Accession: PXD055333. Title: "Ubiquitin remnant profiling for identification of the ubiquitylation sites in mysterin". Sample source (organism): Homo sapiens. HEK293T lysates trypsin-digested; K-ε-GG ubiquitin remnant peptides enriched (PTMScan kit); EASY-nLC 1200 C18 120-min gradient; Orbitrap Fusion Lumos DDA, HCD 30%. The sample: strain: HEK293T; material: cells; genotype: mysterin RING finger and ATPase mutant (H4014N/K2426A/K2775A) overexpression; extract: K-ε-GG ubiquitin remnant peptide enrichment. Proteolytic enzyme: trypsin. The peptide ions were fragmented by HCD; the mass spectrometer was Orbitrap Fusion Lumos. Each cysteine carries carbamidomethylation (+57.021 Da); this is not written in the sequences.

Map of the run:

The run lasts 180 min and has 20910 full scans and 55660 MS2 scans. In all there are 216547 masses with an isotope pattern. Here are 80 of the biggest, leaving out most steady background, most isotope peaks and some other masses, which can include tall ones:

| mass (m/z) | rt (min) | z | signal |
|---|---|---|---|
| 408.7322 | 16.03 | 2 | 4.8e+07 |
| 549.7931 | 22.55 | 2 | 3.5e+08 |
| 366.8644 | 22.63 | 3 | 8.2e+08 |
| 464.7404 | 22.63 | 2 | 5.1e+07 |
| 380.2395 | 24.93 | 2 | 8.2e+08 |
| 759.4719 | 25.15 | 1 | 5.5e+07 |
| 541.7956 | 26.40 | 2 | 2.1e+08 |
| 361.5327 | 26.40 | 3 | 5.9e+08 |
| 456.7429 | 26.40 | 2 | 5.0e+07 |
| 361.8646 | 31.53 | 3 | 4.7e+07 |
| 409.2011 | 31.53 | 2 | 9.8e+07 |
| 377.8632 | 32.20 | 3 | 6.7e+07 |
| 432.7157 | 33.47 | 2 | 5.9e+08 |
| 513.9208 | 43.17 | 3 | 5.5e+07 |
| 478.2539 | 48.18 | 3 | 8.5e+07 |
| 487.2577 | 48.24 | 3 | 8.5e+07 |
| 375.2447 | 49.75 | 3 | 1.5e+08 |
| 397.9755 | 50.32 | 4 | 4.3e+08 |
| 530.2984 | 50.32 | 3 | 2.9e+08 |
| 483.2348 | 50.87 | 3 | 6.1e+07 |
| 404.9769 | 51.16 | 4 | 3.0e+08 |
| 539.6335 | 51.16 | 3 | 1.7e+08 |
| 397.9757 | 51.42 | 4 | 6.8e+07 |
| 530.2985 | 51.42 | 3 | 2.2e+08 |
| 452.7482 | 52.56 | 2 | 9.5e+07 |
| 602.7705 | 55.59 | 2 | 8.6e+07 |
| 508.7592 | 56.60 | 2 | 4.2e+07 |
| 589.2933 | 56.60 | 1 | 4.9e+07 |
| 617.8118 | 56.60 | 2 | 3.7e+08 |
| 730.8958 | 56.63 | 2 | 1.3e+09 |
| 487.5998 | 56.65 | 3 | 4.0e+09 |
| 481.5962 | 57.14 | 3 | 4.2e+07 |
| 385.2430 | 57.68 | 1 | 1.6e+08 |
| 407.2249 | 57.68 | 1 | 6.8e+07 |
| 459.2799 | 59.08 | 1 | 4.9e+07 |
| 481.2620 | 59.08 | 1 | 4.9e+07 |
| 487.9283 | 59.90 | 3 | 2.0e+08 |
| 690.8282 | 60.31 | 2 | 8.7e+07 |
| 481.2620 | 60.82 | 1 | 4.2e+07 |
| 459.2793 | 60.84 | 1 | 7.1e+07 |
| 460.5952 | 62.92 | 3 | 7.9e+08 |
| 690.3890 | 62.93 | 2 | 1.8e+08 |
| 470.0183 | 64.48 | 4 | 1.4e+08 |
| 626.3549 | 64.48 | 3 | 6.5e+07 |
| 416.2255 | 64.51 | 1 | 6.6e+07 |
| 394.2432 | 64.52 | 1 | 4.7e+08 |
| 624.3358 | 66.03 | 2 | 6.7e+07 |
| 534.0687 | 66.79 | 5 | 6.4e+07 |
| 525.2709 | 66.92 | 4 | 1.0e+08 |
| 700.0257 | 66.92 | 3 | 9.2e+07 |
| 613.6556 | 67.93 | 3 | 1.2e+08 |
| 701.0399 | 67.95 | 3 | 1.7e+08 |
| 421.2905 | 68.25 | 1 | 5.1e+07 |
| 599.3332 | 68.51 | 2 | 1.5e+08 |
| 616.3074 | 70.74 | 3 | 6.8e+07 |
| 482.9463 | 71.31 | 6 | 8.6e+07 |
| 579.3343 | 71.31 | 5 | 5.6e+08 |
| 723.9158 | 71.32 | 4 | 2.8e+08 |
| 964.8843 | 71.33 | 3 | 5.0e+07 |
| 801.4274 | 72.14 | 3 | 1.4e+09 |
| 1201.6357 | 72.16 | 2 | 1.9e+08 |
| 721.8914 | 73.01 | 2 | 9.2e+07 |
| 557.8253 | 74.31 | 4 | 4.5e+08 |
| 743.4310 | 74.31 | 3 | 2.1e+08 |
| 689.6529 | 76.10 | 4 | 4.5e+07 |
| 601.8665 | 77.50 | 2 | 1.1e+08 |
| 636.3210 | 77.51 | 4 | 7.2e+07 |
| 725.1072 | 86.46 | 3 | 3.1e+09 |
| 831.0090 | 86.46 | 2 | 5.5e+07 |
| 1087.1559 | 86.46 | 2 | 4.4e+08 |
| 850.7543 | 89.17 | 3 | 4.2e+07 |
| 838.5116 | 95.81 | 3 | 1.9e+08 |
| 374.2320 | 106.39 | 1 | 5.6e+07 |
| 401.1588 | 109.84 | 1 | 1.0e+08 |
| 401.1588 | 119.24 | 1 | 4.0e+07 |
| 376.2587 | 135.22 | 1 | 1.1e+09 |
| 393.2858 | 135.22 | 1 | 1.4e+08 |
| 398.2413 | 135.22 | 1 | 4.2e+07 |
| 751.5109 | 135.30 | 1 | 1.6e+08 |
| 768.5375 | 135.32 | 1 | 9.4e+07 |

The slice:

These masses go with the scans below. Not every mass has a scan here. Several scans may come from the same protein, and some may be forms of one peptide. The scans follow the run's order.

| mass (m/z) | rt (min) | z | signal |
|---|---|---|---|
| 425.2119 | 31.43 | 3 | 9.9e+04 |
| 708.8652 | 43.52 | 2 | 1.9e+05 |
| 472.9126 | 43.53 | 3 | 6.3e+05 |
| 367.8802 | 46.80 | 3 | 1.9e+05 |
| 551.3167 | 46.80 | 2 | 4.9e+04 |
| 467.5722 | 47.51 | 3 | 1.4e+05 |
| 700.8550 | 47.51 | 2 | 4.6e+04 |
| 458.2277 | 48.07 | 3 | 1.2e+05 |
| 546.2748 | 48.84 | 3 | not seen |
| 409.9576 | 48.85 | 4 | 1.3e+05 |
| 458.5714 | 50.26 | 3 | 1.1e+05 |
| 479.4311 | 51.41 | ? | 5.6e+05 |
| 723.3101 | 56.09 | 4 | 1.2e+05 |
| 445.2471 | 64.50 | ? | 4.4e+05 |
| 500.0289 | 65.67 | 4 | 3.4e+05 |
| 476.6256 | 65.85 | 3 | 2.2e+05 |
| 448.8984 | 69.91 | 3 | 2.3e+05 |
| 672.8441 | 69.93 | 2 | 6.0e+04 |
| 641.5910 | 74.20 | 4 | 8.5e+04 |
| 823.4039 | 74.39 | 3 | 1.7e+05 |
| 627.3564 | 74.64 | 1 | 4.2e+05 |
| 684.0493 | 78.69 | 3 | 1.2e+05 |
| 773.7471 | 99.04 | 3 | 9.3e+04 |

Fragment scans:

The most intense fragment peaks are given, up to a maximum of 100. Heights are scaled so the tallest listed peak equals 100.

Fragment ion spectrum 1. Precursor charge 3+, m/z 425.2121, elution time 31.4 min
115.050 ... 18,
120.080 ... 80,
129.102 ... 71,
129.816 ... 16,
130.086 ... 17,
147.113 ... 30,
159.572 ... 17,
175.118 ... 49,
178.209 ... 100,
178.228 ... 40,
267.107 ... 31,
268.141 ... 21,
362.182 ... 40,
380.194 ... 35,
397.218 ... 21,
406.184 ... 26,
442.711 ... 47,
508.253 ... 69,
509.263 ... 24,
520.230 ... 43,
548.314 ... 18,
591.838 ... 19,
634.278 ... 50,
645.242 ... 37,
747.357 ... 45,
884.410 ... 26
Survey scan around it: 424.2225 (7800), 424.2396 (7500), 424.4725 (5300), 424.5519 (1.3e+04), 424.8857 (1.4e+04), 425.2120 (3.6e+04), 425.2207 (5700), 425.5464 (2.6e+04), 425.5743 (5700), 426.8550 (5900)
Proposed sequence: FK[GG]HINNCAR - very strong, 99%
Fragment annotation:
F immonium	120.08
y5	634.28
y1	175.12
y7^2	442.71
y6	747.36
y4	520.23
y7	884.41
y3	406.18
b3-H2O	509.26

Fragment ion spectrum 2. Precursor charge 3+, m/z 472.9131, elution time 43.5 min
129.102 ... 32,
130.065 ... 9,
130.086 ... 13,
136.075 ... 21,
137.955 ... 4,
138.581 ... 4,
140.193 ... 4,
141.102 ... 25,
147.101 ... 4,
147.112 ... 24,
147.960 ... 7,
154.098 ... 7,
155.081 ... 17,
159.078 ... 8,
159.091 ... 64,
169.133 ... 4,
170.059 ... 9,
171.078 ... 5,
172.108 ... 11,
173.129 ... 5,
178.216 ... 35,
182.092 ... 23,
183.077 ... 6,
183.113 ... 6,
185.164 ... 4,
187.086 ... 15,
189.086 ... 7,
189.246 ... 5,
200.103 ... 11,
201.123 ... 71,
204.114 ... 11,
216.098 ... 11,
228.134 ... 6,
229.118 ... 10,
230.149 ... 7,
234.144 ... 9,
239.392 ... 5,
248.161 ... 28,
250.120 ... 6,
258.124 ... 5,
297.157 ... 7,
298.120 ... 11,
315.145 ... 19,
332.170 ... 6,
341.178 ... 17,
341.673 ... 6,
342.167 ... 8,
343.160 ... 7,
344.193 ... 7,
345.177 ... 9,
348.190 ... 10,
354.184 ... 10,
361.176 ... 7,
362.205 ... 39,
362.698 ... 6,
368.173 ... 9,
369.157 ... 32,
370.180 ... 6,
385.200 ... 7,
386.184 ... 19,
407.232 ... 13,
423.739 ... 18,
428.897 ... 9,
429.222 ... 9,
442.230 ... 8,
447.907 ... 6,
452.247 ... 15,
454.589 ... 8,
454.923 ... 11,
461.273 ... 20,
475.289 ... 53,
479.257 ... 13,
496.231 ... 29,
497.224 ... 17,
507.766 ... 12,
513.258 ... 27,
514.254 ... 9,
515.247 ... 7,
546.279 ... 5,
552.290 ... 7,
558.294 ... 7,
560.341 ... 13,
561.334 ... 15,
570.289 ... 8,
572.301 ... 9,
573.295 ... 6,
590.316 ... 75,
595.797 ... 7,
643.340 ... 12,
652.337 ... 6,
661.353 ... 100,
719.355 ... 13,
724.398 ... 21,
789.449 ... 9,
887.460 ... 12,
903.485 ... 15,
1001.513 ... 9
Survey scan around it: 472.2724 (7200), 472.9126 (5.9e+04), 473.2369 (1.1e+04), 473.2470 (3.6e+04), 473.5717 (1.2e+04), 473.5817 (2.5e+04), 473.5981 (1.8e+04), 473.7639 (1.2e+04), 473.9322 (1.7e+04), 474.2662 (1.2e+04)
Proposed sequence: QAWQK[GG]ADINTK - very strong, 99%
Fragment annotation:
y6	661.35
y5	590.32
int(DI-CO)	201.12
W immonium	159.09
y4	475.29
y3	362.21
b3-NH3	369.16
y1-H2O	129.10
b4-H2O	496.23
y2	248.16
y1	147.11
b2-H2O	182.09
int(WQ)	315.15
b3	386.18
y7^2	452.25
y7	903.49
y1-NH3	130.09
y6-H2O	643.34
y8-NH3^2	507.77
int(NT)	216.10
a2	172.11
b2	200.10
int(DI)	229.12
y5-H2O	572.30
y3-NH3	345.18
b3-H2O	368.17
int(DIN)	343.16
y3-H2O	344.19
y2-H2O	230.15
b5-NH3^2	370.18
int(IN)	228.13
b2-NH3	183.08
y5-NH3	573.30
int(AW)	258.12

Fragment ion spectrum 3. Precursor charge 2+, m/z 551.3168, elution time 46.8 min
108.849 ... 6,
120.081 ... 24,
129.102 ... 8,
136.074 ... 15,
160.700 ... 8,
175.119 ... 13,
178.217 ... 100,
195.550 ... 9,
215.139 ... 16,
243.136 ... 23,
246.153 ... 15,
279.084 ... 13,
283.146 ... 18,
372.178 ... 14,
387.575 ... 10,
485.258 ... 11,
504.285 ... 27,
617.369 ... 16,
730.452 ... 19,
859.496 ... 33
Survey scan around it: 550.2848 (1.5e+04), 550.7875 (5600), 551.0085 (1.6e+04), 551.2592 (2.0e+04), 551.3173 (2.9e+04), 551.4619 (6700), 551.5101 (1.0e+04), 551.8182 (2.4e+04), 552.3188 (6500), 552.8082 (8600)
Proposed sequence: LEELLSK[GG]R - very strong, 99%
Fragment annotation:
y6	859.50
y3	504.29
b2	243.14
y5	730.45
a2	215.14
y4	617.37
b3	372.18
y1	175.12
b4	485.26

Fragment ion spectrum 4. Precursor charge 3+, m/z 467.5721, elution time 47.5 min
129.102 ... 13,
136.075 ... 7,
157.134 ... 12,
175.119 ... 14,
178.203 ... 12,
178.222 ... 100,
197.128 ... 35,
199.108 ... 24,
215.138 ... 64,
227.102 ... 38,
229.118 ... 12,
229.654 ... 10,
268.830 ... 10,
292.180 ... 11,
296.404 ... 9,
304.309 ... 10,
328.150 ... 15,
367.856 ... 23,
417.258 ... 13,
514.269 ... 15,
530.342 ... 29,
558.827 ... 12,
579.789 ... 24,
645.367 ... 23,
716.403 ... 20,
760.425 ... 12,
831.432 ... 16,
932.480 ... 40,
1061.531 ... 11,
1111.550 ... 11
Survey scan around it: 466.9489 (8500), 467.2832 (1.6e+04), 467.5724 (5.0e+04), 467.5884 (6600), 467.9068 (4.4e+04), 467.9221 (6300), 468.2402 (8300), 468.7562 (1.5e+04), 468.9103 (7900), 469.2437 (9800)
Proposed sequence: ELPETDADLK[GG]R - very strong, 99%
Fragment annotation:
a2	215.14
y7	932.48
y3	530.34
y9^2	579.79
y4	645.37
y5	716.40
y6	831.43
int(PET)	328.15
y1	175.12
y2	417.26
y8	1061.53

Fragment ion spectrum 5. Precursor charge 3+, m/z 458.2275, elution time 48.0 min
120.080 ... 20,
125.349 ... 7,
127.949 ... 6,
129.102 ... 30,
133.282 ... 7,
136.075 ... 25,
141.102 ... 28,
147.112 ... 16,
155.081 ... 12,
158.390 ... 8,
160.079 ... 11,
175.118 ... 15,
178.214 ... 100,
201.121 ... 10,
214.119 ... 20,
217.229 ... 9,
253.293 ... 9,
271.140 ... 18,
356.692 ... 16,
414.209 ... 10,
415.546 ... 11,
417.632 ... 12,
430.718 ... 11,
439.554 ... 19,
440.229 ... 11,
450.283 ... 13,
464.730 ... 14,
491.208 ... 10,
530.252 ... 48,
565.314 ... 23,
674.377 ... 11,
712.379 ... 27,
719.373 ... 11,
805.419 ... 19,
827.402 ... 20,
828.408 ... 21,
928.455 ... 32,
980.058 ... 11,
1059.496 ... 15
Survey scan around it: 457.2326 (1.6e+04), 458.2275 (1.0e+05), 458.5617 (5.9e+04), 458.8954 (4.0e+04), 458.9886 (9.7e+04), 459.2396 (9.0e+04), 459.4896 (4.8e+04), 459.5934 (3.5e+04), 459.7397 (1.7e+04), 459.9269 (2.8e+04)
Proposed sequence: AK[GG]MTDFDRFK - very strong, 99%
Fragment annotation:
y8^2	530.25
y7	928.46
y1-H2O	129.10
y5	712.38
y4	565.31
y6 M+1	828.41
F immonium	120.08
y6	827.40
y5^2	356.69
y1	147.11
y8	1059.50
y7^2	464.73
y3	450.28
y6^2	414.21

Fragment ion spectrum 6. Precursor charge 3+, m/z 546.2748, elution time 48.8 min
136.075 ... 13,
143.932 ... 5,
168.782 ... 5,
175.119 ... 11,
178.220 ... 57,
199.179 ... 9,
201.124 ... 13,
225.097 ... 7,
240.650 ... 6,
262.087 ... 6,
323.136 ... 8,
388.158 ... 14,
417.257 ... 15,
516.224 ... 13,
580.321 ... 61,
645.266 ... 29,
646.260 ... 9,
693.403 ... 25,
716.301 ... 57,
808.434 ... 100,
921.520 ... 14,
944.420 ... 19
Proposed sequence: SHYQEAIDIYK[GG]R - very strong, 99%
Fragment annotation:
y5	808.43
y3	580.32
b6	716.30
b5	645.27
y4	693.40
b8	944.42
y2	417.26
y6	921.52
b3	388.16
b4	516.22
Y immonium	136.08
y1	175.12
b5^2	323.14
b2	225.10

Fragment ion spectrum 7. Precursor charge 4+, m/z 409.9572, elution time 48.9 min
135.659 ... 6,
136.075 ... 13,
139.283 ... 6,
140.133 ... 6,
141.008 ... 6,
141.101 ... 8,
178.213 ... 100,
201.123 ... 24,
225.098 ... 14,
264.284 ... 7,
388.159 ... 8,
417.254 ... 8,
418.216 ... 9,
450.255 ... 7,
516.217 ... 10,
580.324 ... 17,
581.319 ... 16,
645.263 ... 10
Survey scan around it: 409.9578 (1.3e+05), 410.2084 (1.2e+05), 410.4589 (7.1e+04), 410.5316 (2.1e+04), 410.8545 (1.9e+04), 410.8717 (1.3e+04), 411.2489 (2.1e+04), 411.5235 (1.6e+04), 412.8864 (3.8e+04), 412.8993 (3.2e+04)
The same neutral mass as scan 6, at another charge and at about the same time. Shared peaks include scan 6's b2, b3, b4, b5, y2 and y3.
Proposed sequence: SHYQEAIDIYK[GG]R - very strong, 99%
Fragment annotation:
y3	580.32
b2	225.10
Y immonium	136.08
b5	645.26
b4	516.22
y2	417.25
b3	388.16

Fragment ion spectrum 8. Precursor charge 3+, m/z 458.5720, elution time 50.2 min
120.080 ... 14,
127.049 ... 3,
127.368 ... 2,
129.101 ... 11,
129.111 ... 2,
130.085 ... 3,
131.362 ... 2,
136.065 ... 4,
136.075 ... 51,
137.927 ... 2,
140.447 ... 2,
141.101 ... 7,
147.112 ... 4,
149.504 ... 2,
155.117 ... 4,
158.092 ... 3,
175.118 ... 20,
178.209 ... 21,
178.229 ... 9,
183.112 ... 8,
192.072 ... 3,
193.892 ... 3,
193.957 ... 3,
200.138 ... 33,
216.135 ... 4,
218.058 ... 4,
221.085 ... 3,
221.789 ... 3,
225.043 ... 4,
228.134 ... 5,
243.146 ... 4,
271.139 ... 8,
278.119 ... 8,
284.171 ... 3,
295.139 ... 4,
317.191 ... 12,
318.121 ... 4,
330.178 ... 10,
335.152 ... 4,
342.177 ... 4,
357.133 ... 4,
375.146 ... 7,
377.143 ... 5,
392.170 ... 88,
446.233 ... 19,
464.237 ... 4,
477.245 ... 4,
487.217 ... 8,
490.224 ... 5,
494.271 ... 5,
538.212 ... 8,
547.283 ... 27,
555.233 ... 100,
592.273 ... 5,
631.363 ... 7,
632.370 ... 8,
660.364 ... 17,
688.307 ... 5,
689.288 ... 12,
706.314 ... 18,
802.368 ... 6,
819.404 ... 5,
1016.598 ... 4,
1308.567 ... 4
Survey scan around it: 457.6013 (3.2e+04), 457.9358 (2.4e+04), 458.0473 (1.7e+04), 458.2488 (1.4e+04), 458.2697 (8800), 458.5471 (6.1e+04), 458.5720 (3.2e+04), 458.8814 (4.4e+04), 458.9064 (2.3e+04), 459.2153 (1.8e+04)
Proposed sequence: NIDEK[GG]LTEAAR - very strong, 99%
Fragment annotation:
a2	200.14
y5	547.28
y1	175.12
y4	446.23
y6	660.36
y3	317.19
b2	228.13
y1-NH3	158.09

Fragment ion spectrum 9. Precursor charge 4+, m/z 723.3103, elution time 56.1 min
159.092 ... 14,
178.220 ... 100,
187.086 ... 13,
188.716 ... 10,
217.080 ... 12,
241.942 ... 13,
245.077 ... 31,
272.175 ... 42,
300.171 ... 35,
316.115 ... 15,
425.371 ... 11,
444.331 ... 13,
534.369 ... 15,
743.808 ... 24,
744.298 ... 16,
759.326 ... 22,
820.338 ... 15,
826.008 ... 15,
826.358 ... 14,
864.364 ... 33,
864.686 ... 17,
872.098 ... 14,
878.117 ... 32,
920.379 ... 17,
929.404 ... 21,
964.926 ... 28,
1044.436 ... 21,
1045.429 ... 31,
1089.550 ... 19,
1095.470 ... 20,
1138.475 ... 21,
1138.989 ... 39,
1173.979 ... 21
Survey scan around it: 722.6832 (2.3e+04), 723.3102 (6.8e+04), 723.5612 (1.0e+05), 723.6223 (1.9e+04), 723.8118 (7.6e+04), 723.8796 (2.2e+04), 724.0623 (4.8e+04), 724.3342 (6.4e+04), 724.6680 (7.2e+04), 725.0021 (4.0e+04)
Proposed sequence: LWDEASTCAQK[GG]CCAFNDTREEGK - moderate, 70%; LWDEASTCAQKCCAFNDTREEGK[GG] - very weak, 20%
The doubt is over which residue is modified.
Fragment annotation (first sequence):
a2	272.18
b2	300.17
y21^3	864.36
y12^2	743.81
y18^3	759.33
y16^2	1044.44
y18^2	1138.48
y19^2	1173.98
y14-NH3^2	920.38
y20^3	826.01
int(DEA)	316.12
W immonium	159.09

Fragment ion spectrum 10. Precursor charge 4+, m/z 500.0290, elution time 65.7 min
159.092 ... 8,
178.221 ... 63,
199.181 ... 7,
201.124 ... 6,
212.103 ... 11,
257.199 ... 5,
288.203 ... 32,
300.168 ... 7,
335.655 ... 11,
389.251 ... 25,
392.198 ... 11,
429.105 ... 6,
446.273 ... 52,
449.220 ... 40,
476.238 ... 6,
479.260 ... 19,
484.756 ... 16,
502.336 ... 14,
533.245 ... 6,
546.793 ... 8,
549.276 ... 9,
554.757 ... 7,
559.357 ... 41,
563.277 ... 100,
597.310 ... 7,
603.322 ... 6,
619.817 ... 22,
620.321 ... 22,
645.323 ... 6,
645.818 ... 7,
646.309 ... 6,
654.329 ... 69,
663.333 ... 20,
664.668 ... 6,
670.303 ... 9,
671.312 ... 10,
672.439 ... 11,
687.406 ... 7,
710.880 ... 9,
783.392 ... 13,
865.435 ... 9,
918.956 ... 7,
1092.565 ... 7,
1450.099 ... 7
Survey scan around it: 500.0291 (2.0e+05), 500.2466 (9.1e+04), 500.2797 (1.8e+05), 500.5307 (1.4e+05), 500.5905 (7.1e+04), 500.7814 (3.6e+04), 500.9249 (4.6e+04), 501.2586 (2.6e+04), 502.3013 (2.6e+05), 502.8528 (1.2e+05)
Proposed sequence: RDFNHINVELSLLGK[GG]K - strong, 95%; RDFNHINVELSLLGKK[GG] - very weak, 5%
The doubt is over which residue is modified.
Fragment annotation (first sequence):
b9^2	563.28
b11-H2O^2	654.33
y3	446.27
y4	559.36
b7^2	449.22
y2	389.25
b10^2 M+1	620.32
b10^2	619.82
b11^2	663.33
b6	783.39
b5^2	335.66
b6^2	392.20
y5	672.44
b5	670.30
b12-H2O^2	710.88
int(GK[GG])	300.17
b9-NH3^2	554.76
int(LS)	201.12
b4	533.25

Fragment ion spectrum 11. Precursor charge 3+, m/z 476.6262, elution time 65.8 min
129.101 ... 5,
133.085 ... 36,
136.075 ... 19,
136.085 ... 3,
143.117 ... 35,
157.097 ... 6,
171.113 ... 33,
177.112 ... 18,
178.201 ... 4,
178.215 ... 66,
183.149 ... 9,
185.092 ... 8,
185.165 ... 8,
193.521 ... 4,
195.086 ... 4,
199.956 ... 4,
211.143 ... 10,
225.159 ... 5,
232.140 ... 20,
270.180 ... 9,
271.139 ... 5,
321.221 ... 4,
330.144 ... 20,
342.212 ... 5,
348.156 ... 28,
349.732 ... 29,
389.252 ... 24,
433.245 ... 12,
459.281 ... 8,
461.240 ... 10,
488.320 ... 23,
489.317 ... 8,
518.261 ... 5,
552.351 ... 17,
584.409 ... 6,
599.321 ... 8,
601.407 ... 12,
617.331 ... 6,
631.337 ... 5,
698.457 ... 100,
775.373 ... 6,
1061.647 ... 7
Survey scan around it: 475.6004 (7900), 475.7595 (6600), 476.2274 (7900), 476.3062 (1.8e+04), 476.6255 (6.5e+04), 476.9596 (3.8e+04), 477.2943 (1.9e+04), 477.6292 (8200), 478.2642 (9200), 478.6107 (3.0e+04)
Proposed sequence: AVVPSYIPLVK[GG]K - strong, 95%; AVVPSYIPLVKK[GG] - very weak, 5%
The doubt is over which residue is modified.
Fragment annotation (first sequence):
y5	698.46
a2	143.12
b2	171.11
y5^2	349.73
int(PSY)	348.16
y2	389.25
y3	488.32
int(PSY-H2O)	330.14
Y immonium	136.08
int(PLVK[GG])	552.35
y4	601.41
int(IP)	211.14
int(PSYI)	461.24
b3	270.18
int(IP-CO)	183.15
b6-H2O	599.32
int(PS)	185.09
y8	1061.65
int(PS-CO)	157.10
b6	617.33
int(VK[GG])	342.21
y1-H2O	129.10

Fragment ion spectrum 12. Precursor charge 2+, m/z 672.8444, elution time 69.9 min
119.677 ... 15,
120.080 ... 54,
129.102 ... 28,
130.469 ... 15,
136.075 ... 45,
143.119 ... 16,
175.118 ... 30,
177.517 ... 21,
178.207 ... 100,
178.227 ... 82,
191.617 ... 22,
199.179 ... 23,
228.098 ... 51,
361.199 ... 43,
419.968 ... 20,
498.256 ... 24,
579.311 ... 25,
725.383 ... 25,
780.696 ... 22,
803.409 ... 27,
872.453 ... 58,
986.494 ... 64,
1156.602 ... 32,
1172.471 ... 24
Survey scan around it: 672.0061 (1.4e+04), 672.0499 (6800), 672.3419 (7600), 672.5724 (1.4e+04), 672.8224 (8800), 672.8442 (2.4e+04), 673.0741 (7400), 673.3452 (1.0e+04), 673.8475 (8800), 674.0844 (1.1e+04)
Proposed sequence: STGLNFNLHWR - very strong, 99%
Fragment annotation:
y7	986.49
y6	872.45
F immonium	120.08
b3-H2O	228.10
y2	361.20
y9	1156.60
y1	175.12
y5	725.38
y3	498.26

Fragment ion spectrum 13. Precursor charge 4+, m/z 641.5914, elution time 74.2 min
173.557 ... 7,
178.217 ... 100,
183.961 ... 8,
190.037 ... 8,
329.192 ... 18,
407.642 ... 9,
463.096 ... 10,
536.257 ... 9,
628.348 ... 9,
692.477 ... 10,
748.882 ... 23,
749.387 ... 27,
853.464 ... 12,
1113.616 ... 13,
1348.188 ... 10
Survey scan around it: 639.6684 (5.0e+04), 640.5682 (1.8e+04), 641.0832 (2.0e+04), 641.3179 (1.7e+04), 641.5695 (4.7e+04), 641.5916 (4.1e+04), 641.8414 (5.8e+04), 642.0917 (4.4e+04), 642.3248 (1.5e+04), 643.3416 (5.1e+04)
Proposed sequence: LHFQEVVLTPGDNPQFLGK[GG]PGR - weak, 60%
Fragment annotation:
y13^2 M+1	749.39
y13^2	748.88
y3	329.19
y9	1113.62
b7	853.46
y5	628.35

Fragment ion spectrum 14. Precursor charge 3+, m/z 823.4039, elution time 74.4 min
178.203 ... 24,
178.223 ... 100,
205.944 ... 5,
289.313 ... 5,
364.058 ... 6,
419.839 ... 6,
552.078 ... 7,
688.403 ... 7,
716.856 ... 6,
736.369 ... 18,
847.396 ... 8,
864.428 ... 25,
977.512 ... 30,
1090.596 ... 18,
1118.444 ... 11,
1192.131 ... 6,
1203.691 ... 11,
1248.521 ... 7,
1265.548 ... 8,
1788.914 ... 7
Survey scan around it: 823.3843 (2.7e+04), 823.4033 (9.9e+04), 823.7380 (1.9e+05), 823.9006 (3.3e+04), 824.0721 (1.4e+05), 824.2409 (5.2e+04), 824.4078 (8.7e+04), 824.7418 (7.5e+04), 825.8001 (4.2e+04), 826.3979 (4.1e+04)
Proposed sequence: AATGNTSEGEEAFLLIQSEK[GG]MK - strong, 90%
Fragment annotation:
y7	977.51
y6	864.43
y8	1090.60
y5	736.37
y9	1203.69
y6-NH3	847.40

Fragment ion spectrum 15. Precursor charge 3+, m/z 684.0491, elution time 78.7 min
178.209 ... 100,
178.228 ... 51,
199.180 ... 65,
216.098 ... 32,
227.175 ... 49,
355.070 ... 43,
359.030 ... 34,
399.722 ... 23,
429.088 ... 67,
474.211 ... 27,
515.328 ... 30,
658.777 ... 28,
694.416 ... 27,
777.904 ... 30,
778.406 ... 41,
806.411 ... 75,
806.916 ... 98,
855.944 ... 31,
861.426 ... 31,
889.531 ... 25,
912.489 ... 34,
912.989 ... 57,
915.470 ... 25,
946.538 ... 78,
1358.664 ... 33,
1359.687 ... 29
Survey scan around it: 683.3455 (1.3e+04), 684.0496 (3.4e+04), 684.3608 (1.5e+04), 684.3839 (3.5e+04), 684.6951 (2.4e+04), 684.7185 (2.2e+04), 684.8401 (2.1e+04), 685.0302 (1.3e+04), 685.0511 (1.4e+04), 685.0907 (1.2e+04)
Proposed sequence: ILLVGPVGSGKSSFFNSVK[GG] - weak, 60%; ILLVGPVGSGK[GG]SSFFNSVK - very weak, 30%
The doubt is over which residue is modified.
Fragment annotation (first sequence):
y15^2 M+1	806.92
y15^2	806.41
a2	199.18
y17^2 M+1	912.99
b2	227.18
y14^2 M+1	778.41
y17^2	912.49
y12	1358.66
y16^2	855.94
y14^2	777.90

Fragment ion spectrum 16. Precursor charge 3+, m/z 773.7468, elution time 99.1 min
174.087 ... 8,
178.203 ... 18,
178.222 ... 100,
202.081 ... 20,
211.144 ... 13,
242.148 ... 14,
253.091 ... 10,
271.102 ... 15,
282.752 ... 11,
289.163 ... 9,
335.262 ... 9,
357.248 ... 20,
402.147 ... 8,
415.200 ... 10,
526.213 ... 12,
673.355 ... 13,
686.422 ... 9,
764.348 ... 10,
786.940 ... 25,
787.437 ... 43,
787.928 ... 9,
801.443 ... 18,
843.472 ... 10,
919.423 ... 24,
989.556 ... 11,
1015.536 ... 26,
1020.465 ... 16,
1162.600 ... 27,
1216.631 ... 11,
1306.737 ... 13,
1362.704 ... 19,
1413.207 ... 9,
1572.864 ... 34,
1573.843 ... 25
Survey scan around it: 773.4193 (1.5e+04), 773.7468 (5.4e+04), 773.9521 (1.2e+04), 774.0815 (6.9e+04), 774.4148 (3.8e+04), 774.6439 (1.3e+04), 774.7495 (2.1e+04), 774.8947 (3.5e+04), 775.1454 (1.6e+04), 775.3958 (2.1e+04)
Proposed sequence: NSSMLTLPLSLFDVDSK[GG]PLK - strong, 90%
Fragment annotation:
y13^2 M+1	787.44
y13	1572.86
y9	1162.60
y8	1015.54
y13^2	786.94
b2	202.08
y3	357.25
y11	1362.70
y6	801.44
b3-H2O	271.10
int(LP)	211.14
y11-NH3^2	673.36
y14^2	843.47
y5	686.42
b4-H2O	402.15
a2	174.09

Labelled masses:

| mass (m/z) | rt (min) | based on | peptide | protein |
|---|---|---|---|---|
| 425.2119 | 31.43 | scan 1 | FK[GG]HINNCAR | IMPACT |
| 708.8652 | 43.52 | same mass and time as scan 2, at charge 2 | QAWQK[GG]ADINTK | RPL14 |
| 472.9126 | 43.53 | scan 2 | QAWQK[GG]ADINTK | RPL14 |
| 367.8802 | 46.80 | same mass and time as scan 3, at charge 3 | LEELLSK[GG]R | IFT56 |
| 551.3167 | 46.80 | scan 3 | LEELLSK[GG]R | IFT56 |
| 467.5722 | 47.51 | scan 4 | ELPETDADLK[GG]R | HPF1 (or a close relative) |
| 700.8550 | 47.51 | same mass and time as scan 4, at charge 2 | ELPETDADLK[GG]R | HPF1 (or a close relative) |
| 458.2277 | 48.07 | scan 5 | AK[GG]MTDFDRFK | RPL14 |
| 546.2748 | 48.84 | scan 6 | SHYQEAIDIYK[GG]R | IFT56 |
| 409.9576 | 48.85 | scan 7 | SHYQEAIDIYK[GG]R | IFT56 |
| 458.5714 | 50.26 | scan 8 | NIDEK[GG]LTEAAR | HPF1 |
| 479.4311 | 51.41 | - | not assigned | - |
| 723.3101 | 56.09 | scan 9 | LWDEASTCAQK[GG]CCAFNDTREEGK (site uncertain) | CDC23 |
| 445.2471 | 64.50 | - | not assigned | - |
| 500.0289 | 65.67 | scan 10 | RDFNHINVELSLLGK[GG]K (site uncertain) | RPL9 |
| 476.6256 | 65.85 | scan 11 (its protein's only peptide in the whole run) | AVVPSYIPLVK[GG]K (site uncertain) | CPOX (rests on one peptide) |
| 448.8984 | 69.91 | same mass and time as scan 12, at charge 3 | STGLNFNLHWR | HPF1 |
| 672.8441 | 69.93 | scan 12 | STGLNFNLHWR | HPF1 |
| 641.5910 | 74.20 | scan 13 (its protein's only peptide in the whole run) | LHFQEVVLTPGDNPQFLGK[GG]PGR (uncertain) | TAF1C, if the peptide is right (rests on one peptide) |
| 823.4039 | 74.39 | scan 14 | AATGNTSEGEEAFLLIQSEK[GG]MK | IFT56 |
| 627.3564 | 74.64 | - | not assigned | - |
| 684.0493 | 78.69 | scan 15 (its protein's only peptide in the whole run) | ILLVGPVGSGKSSFFNSVK[GG] (site uncertain) | IFI44L (rests on one peptide) |
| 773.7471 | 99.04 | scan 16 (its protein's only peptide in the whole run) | NSSMLTLPLSLFDVDSK[GG]PLK | USP18 (rests on one peptide) |

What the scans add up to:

- Scans 2 and 5: 2 peptides of Large ribosomal subunit protein eL14 (RPL14, P50914). These scans cover residues 75-85 and 102-111 of its 215 residues.
- Scans 3, 6, 7 and 14: 3 peptides of Intraflagellar transport protein 56 (IFT56, A0AVF1). These scans cover residues 30-37, 165-176 and 404-425 of its 554 residues.
- Scans 4, 8 and 12: 3 peptides of Histone PARylation factor 1 (HPF1, Q9NWY4). These scans cover residues 97-107, 187-197 and 240-250 of its 346 residues. 1 of the peptides could also come from a close relative.